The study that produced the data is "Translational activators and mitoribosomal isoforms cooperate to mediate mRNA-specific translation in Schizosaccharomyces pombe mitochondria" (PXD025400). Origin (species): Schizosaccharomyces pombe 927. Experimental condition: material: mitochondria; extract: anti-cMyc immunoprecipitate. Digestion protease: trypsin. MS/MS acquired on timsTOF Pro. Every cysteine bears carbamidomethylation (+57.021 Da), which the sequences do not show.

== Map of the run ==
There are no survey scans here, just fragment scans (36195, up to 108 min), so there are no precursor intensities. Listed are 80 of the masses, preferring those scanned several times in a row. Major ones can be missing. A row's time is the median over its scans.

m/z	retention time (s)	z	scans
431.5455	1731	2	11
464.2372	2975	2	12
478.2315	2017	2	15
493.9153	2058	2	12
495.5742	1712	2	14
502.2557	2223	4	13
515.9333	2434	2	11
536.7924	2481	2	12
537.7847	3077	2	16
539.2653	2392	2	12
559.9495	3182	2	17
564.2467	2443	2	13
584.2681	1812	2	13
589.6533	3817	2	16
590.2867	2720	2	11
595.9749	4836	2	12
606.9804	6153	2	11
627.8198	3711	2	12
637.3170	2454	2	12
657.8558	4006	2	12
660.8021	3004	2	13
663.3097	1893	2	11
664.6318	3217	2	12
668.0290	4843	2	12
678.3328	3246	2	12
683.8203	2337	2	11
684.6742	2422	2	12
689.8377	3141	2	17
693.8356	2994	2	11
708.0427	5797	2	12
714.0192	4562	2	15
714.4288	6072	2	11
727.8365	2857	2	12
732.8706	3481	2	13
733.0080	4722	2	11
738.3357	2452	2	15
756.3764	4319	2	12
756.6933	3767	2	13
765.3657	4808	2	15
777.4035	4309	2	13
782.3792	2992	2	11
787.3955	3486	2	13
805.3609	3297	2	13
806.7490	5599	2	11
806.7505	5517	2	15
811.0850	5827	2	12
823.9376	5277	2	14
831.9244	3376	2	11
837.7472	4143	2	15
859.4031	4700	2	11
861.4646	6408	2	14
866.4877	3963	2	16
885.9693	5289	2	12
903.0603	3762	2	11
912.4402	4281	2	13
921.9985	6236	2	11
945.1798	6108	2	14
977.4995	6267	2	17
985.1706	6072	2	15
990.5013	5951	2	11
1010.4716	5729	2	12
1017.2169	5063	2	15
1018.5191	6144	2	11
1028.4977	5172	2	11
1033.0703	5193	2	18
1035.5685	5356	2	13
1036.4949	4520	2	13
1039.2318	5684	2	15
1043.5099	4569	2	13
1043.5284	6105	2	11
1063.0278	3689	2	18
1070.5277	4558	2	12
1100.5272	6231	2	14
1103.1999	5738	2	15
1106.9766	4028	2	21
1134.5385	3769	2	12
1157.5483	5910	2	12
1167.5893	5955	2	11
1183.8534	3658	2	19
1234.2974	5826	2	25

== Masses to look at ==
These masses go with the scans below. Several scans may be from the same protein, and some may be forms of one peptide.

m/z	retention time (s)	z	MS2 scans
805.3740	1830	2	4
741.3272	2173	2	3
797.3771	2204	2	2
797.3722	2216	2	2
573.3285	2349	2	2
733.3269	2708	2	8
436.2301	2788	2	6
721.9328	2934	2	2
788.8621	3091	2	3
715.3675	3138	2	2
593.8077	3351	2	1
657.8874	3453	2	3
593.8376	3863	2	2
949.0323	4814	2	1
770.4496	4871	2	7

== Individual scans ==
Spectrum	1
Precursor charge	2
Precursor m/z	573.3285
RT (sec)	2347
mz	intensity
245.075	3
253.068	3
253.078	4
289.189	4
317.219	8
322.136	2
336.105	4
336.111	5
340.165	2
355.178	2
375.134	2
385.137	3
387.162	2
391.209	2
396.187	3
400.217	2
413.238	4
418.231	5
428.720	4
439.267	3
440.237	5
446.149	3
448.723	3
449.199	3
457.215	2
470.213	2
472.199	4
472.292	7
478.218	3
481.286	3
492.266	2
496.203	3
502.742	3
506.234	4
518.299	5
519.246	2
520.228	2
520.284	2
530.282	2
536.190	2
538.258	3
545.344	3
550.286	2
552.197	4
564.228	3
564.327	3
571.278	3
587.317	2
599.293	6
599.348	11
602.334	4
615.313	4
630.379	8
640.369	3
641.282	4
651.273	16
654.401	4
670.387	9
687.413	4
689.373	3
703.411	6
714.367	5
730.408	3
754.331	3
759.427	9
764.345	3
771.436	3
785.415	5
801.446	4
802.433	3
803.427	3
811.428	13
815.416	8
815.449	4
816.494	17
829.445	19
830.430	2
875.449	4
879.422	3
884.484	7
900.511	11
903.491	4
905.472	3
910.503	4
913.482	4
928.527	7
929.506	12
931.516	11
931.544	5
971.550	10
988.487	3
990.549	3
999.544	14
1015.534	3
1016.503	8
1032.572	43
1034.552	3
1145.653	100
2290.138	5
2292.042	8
Putative peptide: ITDLRETVAK
Conf.: 0.99
From: Iron-sulfur cluster biogenesis chaperone, mitochondrial (ssc1, P22774)
Assignments: 317.219: y3, 530.282: y5-17, 564.327: p-18^2, 599.348: b5, 703.411: y6, 801.446: a7, 811.428: b7-18, 816.494: y7, 829.445: b7, 910.503: b8-18, 931.516: y8, 971.550: a9, 999.544: b9, 1015.534: y9-17, 1032.572: y9, 1145.653: p
Looks chimeric with: ASNDEIVEAAK (2+, m/z 573.78): 289.189: y3, 418.231: y4, 630.379: y6, 759.427: y7

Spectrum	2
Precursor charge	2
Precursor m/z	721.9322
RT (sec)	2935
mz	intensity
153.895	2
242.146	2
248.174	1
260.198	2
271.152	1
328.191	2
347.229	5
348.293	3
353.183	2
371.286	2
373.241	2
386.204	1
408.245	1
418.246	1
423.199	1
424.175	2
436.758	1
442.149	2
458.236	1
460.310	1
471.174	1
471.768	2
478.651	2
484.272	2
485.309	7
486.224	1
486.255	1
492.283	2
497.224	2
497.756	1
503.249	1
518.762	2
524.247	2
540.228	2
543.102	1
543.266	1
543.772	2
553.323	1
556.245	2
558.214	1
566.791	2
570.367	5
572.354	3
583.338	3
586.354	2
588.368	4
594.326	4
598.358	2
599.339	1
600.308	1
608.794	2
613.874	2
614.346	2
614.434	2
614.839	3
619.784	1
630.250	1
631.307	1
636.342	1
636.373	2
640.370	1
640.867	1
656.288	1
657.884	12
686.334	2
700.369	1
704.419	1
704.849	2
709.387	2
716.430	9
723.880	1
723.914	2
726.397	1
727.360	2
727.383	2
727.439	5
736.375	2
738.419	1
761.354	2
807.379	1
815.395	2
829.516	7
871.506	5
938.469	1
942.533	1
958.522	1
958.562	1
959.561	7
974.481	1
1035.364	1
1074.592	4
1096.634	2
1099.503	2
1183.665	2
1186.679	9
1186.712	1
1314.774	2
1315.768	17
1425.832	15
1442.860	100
Putative peptide: KKIDEIQQLSLK
Conf.: 0.99
From: Iron-sulfur cluster biogenesis chaperone, mitochondrial (ssc1, P22774)
Assignments: 260.198: y2, 347.229: y3, 460.310: y4, 485.309: b4, 486.255: int. KIDE, 492.283: b8^2, 570.367: y5-18, 583.338: b10-18^2, 586.354: a5, 588.368: y5, 614.346: b5, 640.370: b11-17^2, 640.867: b11-17^2+i, 657.884: y11^2, 716.430: y6, 727.439: b6, 829.516: y7, 958.562: y8, 1096.634: b9, 1183.665: b10, 1186.679: y10, 1314.774: y11, 1442.860: p

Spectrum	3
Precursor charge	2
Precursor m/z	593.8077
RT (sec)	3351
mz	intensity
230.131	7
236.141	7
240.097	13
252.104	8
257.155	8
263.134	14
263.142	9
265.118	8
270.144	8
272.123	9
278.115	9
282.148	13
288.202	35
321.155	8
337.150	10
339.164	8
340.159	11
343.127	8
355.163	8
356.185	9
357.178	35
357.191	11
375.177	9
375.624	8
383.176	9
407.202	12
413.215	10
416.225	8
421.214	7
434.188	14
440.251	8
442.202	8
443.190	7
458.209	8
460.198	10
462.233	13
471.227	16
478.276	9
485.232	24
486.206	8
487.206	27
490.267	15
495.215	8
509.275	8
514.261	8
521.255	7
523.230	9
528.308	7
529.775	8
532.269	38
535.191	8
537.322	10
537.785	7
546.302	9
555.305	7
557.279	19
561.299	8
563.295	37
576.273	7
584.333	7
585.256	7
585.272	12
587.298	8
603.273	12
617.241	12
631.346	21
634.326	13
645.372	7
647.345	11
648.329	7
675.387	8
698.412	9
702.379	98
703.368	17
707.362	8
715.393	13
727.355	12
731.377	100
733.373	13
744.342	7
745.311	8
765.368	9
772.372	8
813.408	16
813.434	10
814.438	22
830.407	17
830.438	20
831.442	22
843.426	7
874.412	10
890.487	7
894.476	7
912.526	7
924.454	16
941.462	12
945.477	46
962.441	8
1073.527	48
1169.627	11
Putative peptide: LDQQAVEDLR
Conf.: 0.99
From: Iron-sulfur cluster biogenesis chaperone, mitochondrial (ssc1, P22774)
Assignments: 288.202: y2, 339.164: b3-18, 357.178: b3, 407.202: y7-17^2, 443.190: int. DQQA, 485.232: b4, 514.261: y4-18, 532.269: y4, 631.346: y5, 702.379: y6, 813.408: y7-17, 830.438: y7, 831.442: y7+i, 941.462: y8-17, 1073.527: y9

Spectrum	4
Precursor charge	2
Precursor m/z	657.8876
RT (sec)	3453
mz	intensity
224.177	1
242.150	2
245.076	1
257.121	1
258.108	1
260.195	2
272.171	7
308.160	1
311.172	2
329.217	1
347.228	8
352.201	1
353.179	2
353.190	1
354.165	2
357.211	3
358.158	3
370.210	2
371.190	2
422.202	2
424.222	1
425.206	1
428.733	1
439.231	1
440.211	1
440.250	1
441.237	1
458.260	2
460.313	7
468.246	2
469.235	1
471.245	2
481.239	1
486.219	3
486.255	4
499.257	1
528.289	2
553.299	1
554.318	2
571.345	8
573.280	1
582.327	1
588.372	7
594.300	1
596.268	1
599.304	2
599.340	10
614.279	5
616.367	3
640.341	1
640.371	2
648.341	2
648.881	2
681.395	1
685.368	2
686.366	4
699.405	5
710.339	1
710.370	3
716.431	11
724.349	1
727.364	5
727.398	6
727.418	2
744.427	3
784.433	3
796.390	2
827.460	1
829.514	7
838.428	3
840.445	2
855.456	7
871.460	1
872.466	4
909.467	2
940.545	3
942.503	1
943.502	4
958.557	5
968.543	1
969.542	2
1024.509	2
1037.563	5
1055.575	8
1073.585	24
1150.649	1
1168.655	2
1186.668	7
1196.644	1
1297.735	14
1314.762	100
Relative to scan 2, the neutral mass is about 128.09 Da lighter. Recurring here: scan 2's y2, y3, y4, y5, y6, y7, y8 and y10. Moved by the same mass: that scan's b4 to 357.211 (b3 here), b5 to 486.255 (b4 here), b6 to 599.340 (b5 here), b9 to 968.543 (b8 here), b10 to 1055.575 (b9 here).
Putative peptide: KIDEIQQLSLK
Conf.: 0.99
From: Iron-sulfur cluster biogenesis chaperone, mitochondrial (ssc1, P22774)
Assignments: 224.177: b2-18, 242.150: int. IQ, 245.076: int. DE, 260.195: y2, 329.217: a3, 347.228: y3, 357.211: b3, 358.158: int. IDE, 370.210: int. IQQ, 458.260: a4, 460.313: y4, 468.246: b4-18, 471.245: int. IDEI, 486.219: int. DEIQ, 486.255: b4, 528.289: b9^2, 571.345: y5-17, 588.372: y5, 599.340: b5, 648.881: p-18^2, 699.405: y6-17, 710.370: b6-17, 716.431: y6, 727.398: b6, 827.460: a7, 829.514: y7, 838.428: b7-17, 855.456: b7, 940.545: y8-18, 958.557: y8, 968.543: b8, 1037.563: b9-18, 1055.575: b9, 1073.585: y9, 1150.649: b10-18, 1168.655: b10, 1186.668: y10, 1314.762: p
Looks chimeric with: QEIASVINADPR (2+, m/z 656.85): 258.108: b2, 272.171: y2, 371.190: b3, 784.433: y7, 871.460: y8, 942.503: y9

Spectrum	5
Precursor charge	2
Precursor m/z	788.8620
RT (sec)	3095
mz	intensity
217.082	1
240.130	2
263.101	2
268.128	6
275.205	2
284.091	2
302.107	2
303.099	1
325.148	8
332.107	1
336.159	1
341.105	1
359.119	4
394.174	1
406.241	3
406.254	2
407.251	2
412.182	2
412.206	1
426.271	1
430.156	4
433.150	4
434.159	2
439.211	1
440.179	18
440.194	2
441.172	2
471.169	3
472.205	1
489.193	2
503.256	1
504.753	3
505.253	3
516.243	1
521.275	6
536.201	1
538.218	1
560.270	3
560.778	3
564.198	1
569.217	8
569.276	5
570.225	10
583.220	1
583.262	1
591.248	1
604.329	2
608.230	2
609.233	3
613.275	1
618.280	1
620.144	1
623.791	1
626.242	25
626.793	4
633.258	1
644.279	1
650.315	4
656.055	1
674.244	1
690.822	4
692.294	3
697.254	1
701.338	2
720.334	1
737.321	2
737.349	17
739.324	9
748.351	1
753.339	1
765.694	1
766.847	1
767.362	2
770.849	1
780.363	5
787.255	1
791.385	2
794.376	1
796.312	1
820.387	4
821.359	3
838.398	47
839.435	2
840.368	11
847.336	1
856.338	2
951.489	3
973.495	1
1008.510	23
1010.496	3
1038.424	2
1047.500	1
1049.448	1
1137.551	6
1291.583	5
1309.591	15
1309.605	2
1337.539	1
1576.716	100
Putative peptide: VN(-nh3)AGDEGITSEDMKK
Conf.: 0.75
From: Iron-sulfur cluster biogenesis chaperone, mitochondrial (ssc1, P22774), if the peptide is right
Assignments: 217.082: int. SE, 240.130: a3, 268.128: b3, 275.205: y2, 325.148: b4, 332.107: int. SED, 359.119: int. GDEG, 406.254: y3, 412.182: a5, 440.179: b5, 503.256: y4-18, 504.753: y9^2, 505.253: y9^2+i, 521.275: y4, 560.270: y10-18^2, 569.217: b6, 569.276: y10^2, 608.230: b7-18, 618.280: y11-17^2, 626.242: b7, 626.793: y11^2, 650.315: y5, 690.822: y13^2, 720.334: y6-17, 737.349: y6, 739.324: b8, 780.363: p-17^2, 820.387: y7-18, 821.359: y7-17, 838.398: y7, 840.368: b9, 951.489: y8, 1008.510: y9, 1038.424: b11-18, 1137.551: y10, 1291.583: y12-18, 1309.591: y12, 1576.716: p

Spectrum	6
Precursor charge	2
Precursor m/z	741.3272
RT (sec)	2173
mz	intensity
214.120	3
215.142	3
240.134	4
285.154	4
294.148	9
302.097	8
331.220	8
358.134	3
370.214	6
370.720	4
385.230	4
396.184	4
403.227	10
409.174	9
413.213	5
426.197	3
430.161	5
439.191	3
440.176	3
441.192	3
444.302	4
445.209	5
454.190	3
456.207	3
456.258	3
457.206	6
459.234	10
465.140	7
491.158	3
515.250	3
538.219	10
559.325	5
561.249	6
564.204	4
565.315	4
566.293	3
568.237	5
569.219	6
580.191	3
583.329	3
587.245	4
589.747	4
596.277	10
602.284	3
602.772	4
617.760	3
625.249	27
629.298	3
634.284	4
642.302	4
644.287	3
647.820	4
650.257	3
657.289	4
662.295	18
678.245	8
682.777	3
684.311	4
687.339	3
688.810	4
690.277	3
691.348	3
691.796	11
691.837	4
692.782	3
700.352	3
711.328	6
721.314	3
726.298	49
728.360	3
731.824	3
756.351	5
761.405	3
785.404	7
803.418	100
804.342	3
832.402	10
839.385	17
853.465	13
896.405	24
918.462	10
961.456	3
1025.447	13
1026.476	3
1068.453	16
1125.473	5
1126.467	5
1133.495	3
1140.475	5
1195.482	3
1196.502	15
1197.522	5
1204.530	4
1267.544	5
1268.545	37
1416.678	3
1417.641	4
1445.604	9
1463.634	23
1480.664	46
Putative peptide: VNAGDEGITSEDM(ox)K
Conf.: 0.99
From: Iron-sulfur cluster biogenesis chaperone, mitochondrial (ssc1, P22774)
Assignments: 214.120: b2, 285.154: b3, 294.148: y2, 302.097: int. GDE, 358.134: int. NAGD, 409.174: y3, 439.191: b5-18, 440.176: b5-17, 457.206: b5, 538.219: y4, 561.249: y5-64, 568.237: b6-18, 569.219: b6-17, 625.249: y5, 682.777: y13-18^2, 691.796: y13^2, 726.298: y6, 728.360: a8, 756.351: b8, 832.402: y8-64, 839.385: y7, 896.405: y8, 961.456: y9-64, 1025.447: y9, 1133.495: y11-64, 1140.475: y10, 1204.530: y12-64, 1268.545: y12

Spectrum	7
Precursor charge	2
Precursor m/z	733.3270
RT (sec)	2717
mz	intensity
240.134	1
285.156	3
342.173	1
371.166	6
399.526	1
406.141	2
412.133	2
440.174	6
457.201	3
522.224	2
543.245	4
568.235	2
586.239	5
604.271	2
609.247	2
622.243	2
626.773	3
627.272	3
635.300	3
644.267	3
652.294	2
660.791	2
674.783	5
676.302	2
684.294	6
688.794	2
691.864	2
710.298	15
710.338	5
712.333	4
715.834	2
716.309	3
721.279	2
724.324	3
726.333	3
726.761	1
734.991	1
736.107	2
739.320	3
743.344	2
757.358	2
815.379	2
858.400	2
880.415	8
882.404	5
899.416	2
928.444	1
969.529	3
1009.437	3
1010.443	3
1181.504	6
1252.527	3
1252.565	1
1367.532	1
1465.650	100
Compared with scan 6, the neutral mass is about 16.00 Da lighter. The peaks in common include scan 6's b3 and b5. Shifted by that mass: scan 6's y4 to 522.224, y5 to 609.247, y6 to 710.298, y8 to 880.415, y9 to 1009.437.
Putative peptide: VNAGDEGITSEDMK
Conf.: 0.99
From: Iron-sulfur cluster biogenesis chaperone, mitochondrial (ssc1, P22774)
Assignments: 285.156: b3, 342.173: b4, 440.174: b5-17, 457.201: b5, 522.224: y4, 568.235: b6-18, 586.239: b6, 609.247: y5, 626.773: y12^2, 627.272: y12^2+i, 674.783: y13-18^2, 710.298: y6, 724.324: p-18^2, 739.320: b8-17, 880.415: y8, 1009.437: y9, 1181.504: y11, 1252.527: y12

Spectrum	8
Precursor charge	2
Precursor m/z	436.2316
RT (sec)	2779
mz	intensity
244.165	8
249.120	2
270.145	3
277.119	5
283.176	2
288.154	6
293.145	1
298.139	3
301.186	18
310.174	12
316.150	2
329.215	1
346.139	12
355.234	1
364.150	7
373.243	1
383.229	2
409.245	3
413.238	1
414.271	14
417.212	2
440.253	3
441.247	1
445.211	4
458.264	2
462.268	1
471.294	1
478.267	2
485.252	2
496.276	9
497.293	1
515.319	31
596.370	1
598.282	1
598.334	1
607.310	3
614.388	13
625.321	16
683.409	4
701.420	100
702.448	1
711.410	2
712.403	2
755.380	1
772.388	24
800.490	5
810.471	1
Putative peptide: VFESVYK
Conf.: 0.99
From: Iron-sulfur cluster biogenesis chaperone, mitochondrial (ssc1, P22774)
Assignments: 293.145: y2-17, 298.139: int. ESV-18, 310.174: y2, 316.150: int. ESV, 346.139: int. FES-18, 364.150: int. FES, 409.245: y3, 445.211: b4-18, 478.267: y4-18, 496.276: y4, 607.310: y5-18, 625.321: y5, 772.388: y6
Looks chimeric with: AVSVTLGPK (2+, m/z 436.27): 244.165: y2, 301.186: y3, 414.271: y4, 458.264: b5, 515.319: y5, 614.388: y6, 701.420: y7, 800.490: y8

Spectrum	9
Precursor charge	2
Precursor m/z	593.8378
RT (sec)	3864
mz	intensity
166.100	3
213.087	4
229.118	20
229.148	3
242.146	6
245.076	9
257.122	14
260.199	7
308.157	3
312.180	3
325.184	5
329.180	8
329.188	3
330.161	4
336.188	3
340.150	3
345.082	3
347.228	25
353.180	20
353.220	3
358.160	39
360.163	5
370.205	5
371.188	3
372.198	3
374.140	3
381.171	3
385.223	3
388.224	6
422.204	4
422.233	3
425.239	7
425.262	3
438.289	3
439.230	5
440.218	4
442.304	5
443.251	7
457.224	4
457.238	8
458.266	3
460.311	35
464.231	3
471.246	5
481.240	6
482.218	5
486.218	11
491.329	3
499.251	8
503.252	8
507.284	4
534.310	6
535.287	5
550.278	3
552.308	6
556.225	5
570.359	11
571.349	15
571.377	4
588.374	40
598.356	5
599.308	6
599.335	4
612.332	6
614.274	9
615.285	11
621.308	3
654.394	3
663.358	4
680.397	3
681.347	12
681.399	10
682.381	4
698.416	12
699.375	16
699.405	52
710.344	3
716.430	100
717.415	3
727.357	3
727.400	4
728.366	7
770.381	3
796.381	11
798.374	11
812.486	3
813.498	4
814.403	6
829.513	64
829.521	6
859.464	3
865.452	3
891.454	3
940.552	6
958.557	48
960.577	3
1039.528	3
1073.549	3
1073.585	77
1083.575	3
Relative to scan 4, this peptide measures about 128.10 Da lighter. The peaks in common include scan 4's y2, y3, y4, y5, y6, y7, y8 and y9. Shifted by that mass: that scan's b3 to 229.118 (b2 here), b4 to 358.160 (b3 here), b5 to 471.246 (b4 here), b6 to 599.308 (b5 here), b7 to 727.357 (b6 here).
Putative peptide: IDEIQQLSLK
Conf.: 0.99
From: Iron-sulfur cluster biogenesis chaperone, mitochondrial (ssc1, P22774)
Assignments: 229.118: b2, 245.076: int. DE, 257.122: int. QQ, 260.199: y2, 329.180: int. QLS, 340.150: b3-18, 347.228: y3, 358.160: b3, 442.304: y4-18, 443.251: a4, 457.238: int. QQLS, 460.311: y4, 471.246: b4, 486.218: int. DEIQ, 499.251: int. EIQQ, 570.359: y5-18, 571.349: y5-17, 588.374: y5, 599.308: b5, 698.416: y6-18, 699.405: y6-17, 710.344: b6-17, 716.430: y6, 727.357: b6, 812.486: y7-17, 829.513: y7, 940.552: y8-18, 958.557: y8, 1073.585: y9

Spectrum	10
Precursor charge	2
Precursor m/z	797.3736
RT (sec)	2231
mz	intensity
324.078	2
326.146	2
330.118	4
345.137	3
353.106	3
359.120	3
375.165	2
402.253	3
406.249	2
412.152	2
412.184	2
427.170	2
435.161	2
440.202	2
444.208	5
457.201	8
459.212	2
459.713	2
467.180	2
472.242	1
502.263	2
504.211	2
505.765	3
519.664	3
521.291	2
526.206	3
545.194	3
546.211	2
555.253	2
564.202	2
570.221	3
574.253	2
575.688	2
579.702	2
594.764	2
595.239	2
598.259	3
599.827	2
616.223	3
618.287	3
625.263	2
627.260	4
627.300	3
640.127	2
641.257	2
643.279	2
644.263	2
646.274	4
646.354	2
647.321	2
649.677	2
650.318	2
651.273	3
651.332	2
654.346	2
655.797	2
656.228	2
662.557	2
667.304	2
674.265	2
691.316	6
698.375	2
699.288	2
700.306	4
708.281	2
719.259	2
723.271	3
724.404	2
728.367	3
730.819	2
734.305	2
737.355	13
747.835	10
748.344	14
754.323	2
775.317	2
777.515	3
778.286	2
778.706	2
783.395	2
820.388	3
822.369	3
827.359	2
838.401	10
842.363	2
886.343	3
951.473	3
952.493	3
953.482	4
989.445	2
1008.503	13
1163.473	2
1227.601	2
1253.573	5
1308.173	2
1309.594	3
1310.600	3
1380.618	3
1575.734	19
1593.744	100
Compared with scan 7, the neutral mass is about 128.09 Da heavier. The peaks in common include that scan's b5. Moved by the same mass: scan 7's y4 to 650.318 (y5 here), y5 to 737.355 (y6 here), y6 to 838.401 (y7 here), y8 to 1008.503 (y9 here), y11 to 1309.594 (y12 here).
Putative peptide: VNAGDEGITSEDMKK
Conf.: 0.99
From: Iron-sulfur cluster biogenesis chaperone, mitochondrial (ssc1, P22774)
Assignments: 406.249: y3, 457.201: b5, 618.287: y11-17^2, 625.263: b7-18, 643.279: b7, 650.318: y5, 737.355: y6, 747.835: y14^2, 820.388: y7-18, 838.401: y7, 951.473: y8, 1008.503: y9, 1309.594: y12, 1310.600: y12+i, 1380.618: y13, 1593.744: p

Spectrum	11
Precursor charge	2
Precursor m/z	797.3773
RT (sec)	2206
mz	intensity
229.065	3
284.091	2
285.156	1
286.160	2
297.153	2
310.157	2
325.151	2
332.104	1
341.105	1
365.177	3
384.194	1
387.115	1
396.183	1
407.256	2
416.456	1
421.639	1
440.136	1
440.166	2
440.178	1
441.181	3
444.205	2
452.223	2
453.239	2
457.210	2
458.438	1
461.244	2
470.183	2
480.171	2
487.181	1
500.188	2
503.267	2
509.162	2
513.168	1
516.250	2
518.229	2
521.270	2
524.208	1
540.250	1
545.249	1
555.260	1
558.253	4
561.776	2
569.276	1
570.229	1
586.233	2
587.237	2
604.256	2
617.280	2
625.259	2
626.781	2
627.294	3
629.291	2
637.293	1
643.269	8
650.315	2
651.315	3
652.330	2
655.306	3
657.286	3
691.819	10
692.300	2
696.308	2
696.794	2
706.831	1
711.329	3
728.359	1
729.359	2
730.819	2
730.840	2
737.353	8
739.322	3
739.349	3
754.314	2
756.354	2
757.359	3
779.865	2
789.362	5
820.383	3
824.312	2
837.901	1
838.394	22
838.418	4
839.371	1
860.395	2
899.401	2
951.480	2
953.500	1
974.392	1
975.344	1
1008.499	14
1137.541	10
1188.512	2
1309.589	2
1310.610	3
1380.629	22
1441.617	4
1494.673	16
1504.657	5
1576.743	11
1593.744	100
Same precursor as scan 10 and at about the same time. Shared peaks include scan 10's b7, y5, y6, y7, y8, y9, y12 and y13.
Putative peptide: VNAGDEGITSEDMKK
Conf.: 0.99
From: Iron-sulfur cluster biogenesis chaperone, mitochondrial (ssc1, P22774)
Assignments: 285.156: b3, 325.151: b4-17, 440.178: b5-17, 457.210: b5, 503.267: y4-18, 521.270: y4, 569.276: y10^2, 625.259: b7-18, 626.781: y11^2, 643.269: b7, 650.315: y5, 655.306: y12^2, 728.359: a8, 737.353: y6, 739.322: b8-17, 756.354: b8, 820.383: y7-18, 838.394: y7, 951.480: y8, 1008.499: y9, 1137.541: y10, 1188.512: b12, 1309.589: y12, 1380.629: y13, 1494.673: y14, 1593.744: p

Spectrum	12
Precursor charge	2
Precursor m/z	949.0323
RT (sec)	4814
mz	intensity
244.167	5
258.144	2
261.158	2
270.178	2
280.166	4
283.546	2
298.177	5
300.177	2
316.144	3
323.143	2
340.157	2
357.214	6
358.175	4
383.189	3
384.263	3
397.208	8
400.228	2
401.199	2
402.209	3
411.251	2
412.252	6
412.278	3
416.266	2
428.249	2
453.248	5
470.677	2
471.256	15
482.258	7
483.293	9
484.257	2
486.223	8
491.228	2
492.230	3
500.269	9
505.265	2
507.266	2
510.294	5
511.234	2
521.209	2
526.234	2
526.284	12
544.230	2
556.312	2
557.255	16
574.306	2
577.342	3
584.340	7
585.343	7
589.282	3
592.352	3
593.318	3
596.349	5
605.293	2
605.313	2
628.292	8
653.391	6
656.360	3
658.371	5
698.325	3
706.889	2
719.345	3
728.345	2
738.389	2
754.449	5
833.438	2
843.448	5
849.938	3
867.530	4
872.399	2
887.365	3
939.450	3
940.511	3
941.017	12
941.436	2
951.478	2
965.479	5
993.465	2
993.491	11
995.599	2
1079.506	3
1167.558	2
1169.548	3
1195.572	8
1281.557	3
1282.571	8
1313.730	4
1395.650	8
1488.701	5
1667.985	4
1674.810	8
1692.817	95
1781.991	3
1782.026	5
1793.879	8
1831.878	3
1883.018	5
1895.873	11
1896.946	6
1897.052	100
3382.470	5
Putative peptide: DNKLIGNFQLTGIAPAPK
Conf.: 0.99
From: Iron-sulfur cluster biogenesis chaperone, mitochondrial (ssc1, P22774)
Assignments: 244.167: y2, 298.177: y3-17, 340.157: b3-18, 358.175: b3, 412.252: y4, 453.248: b4-18, 471.256: b4, 483.293: y5, 507.266: b9-17^2, 584.340: b5, 653.391: y7, 738.389: b7-17, 754.449: y8, 867.530: y9, 940.511: p-17^2, 995.599: y10, 1313.730: y13, 1667.985: y16, 1782.026: y17, 1897.052: p

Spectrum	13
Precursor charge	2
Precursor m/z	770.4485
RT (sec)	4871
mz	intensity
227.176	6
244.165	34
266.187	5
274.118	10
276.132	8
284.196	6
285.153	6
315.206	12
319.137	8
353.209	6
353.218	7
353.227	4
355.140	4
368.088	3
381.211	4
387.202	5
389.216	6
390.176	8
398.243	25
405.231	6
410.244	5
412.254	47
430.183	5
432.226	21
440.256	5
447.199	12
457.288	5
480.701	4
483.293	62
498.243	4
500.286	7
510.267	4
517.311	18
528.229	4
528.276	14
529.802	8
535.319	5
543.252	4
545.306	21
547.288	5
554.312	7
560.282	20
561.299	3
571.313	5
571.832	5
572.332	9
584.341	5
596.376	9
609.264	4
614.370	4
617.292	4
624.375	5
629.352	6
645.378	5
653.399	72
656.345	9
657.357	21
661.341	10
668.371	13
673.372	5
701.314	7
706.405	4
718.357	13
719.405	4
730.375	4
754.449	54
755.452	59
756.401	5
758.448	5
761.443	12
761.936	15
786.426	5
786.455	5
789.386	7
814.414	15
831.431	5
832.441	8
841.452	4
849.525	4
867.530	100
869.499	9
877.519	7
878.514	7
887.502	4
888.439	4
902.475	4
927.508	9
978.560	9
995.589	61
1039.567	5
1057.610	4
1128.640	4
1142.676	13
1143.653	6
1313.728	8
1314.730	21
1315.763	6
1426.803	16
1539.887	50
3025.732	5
Relative to scan 12, the neutral mass is about 357.17 Da lighter. The peaks in common include that scan's y2, y4, y5, y7, y8, y9, y10 and y13. Shifted by that mass: that scan's b5 to 227.176 (b2 here).
Putative peptide: LIGNFQLTGIAPAPK
Conf.: 0.99
From: Iron-sulfur cluster biogenesis chaperone, mitochondrial (ssc1, P22774)
Assignments: 227.176: b2, 244.165: y2, 266.187: b3-18, 276.132: int. FQ, 284.196: b3, 315.206: y3, 353.218: int. IAPA, 381.211: b4-17, 389.216: int. FQL, 390.176: int. NFQ, 398.243: b4, 412.254: y4, 432.226: int. IGNF, 447.199: int. GNFQ, 483.293: y5, 517.311: a5, 528.276: b5-17, 545.306: b5, 571.832: y11^2, 596.376: y6, 653.399: y7, 656.345: b6-17, 657.357: y13^2, 673.372: b6, 754.449: y8, 761.443: p-18^2, 761.936: p-17^2, 786.455: b7, 849.525: y9-18, 867.530: y9, 869.499: b8-18, 887.502: b8, 927.508: b9-17, 978.560: y10-17, 995.589: y10, 1057.610: b10, 1128.640: b11, 1142.676: y11, 1313.728: y13, 1426.803: y14, 1539.887: p

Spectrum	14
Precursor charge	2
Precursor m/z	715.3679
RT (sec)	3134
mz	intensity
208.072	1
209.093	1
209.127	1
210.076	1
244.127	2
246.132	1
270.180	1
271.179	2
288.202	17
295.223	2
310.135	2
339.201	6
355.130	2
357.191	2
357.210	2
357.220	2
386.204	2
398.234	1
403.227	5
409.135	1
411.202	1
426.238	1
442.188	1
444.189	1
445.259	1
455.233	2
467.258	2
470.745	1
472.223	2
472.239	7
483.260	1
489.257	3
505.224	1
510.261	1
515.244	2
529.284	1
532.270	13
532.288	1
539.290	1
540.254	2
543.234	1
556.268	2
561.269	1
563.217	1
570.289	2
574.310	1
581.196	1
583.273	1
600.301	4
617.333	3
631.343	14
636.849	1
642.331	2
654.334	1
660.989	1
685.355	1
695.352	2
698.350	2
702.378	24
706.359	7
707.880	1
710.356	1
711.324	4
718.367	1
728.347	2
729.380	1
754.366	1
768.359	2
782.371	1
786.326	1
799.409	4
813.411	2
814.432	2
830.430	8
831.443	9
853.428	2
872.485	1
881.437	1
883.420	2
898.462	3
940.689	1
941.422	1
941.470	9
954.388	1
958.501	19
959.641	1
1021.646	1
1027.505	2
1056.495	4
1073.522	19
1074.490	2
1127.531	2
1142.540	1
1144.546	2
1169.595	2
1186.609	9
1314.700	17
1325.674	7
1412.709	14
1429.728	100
Compared with scan 3, this peptide measures about 243.12 Da heavier. Recurring here: that scan's y2, y4, y5, y6, y7 and y9. Shifted by that mass: that scan's b3 to 600.301 (b5 here), b4 to 728.347 (b6 here).
Putative peptide: DKLDQQAVEDLR
Conf.: 0.99
From: Iron-sulfur cluster biogenesis chaperone, mitochondrial (ssc1, P22774)
Assignments: 244.127: b2, 271.179: y2-17, 288.202: y2, 339.201: b3-18, 357.210: b3, 386.204: y3-17, 403.227: y3, 470.745: y8-18^2, 472.239: b4, 515.244: y4-17, 532.270: y4, 583.273: b5-17, 600.301: b5, 631.343: y5, 685.355: y6-17, 702.378: y6, 706.359: p-18^2, 710.356: b6-18, 711.324: b6-17, 728.347: b6, 782.371: b7-17, 799.409: b7, 813.411: y7-17, 830.430: y7, 881.437: b8-17, 898.462: b8, 941.470: y8-17, 958.501: y8, 1027.505: b9, 1056.495: y9-17, 1073.522: y9, 1142.540: b10, 1169.595: y10-17, 1186.609: y10, 1314.700: y11, 1429.728: p

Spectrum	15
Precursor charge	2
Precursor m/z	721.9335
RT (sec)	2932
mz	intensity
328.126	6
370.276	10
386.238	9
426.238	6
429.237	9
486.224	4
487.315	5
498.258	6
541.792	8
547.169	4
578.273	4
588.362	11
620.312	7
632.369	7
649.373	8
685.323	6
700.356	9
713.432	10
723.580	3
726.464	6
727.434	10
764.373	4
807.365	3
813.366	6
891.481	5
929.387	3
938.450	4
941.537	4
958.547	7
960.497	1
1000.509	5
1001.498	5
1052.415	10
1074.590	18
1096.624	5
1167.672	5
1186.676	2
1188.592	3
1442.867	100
Same precursor as scan 2 and at about the same time. Recurring here: scan 2's b6, b9, y5, y8 and y10.
Putative peptide: KKIDEIQQLSLK
Conf.: 0.99
From: Iron-sulfur cluster biogenesis chaperone, mitochondrial (ssc1, P22774)
Assignments: 370.276: b3, 588.362: y5, 649.373: y11-17^2, 727.434: b6, 941.537: y8-17, 958.547: y8, 1096.624: b9, 1186.676: y10

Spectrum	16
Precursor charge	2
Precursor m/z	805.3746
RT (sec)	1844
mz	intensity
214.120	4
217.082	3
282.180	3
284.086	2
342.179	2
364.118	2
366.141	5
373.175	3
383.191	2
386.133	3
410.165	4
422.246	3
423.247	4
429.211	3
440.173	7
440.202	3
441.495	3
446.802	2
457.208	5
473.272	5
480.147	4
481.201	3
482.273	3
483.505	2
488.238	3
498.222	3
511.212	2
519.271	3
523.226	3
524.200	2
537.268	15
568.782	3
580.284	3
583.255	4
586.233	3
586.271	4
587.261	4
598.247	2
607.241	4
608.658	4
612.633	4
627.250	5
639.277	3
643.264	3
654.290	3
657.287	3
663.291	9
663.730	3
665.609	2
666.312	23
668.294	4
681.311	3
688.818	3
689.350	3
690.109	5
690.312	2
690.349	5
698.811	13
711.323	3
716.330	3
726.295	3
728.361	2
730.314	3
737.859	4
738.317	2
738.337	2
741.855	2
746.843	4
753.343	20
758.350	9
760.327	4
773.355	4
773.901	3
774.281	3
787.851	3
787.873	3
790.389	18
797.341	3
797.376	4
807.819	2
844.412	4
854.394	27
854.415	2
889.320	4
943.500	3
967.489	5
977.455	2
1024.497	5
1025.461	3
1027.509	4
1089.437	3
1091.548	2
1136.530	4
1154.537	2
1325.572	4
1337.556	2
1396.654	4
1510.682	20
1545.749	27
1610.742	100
Compared with scan 11, the neutral mass is about 15.99 Da heavier. Recurring here: that scan's b5 and b7. Moved by the same mass: that scan's y4 to 537.268, y5 to 666.312, y6 to 753.343, y7 to 854.394, y8 to 967.489.
Putative peptide: VNAGDEGITSEDM(ox)KK
Conf.: 0.99
From: Iron-sulfur cluster biogenesis chaperone, mitochondrial (ssc1, P22774)
Assignments: 214.120: b2, 342.179: b4, 422.246: y3, 429.211: a5, 440.173: b5-17, 457.208: b5, 473.272: y4-64, 537.268: y4, 643.264: b7, 654.290: y12-18^2, 663.291: y12^2, 666.312: y5, 689.350: y6-64, 690.312: y13-17^2, 698.811: y13^2, 738.337: b8-18, 746.843: y14-18^2, 753.343: y6, 790.389: y7-64, 854.394: y7, 967.489: y8, 1024.497: y9, 1136.530: y10-17, 1325.572: y12, 1510.682: y14

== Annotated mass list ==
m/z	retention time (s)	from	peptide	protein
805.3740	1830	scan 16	VNAGDEGITSEDM(ox)KK	ssc1
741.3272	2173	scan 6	VNAGDEGITSEDM(ox)K	ssc1
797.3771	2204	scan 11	VNAGDEGITSEDMKK	ssc1
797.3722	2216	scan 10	VNAGDEGITSEDMKK	ssc1
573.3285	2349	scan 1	ITDLRETVAK	ssc1
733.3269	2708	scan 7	VNAGDEGITSEDMK	ssc1
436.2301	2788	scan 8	VFESVYK	ssc1
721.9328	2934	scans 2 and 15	KKIDEIQQLSLK	ssc1
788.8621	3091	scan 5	VN(-nh3)AGDEGITSEDMKK (uncertain)	ssc1, if the peptide is right
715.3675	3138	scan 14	DKLDQQAVEDLR	ssc1
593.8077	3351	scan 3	LDQQAVEDLR	ssc1
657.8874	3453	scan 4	KIDEIQQLSLK	ssc1
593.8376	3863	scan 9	IDEIQQLSLK	ssc1
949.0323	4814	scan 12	DNKLIGNFQLTGIAPAPK	ssc1
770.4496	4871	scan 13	LIGNFQLTGIAPAPK	ssc1

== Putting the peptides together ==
- Scans 1, 2, 3, 4, 6, 7, 8, 9, 10, 11, 12, 13, 14, 15 and 16: 11 peptides of Iron-sulfur cluster biogenesis chaperone, mitochondrial (ssc1, P22774). These scans cover residues 493-510, 598-609 and 612-654 of its 674 residues. Scan 5 may belong here too.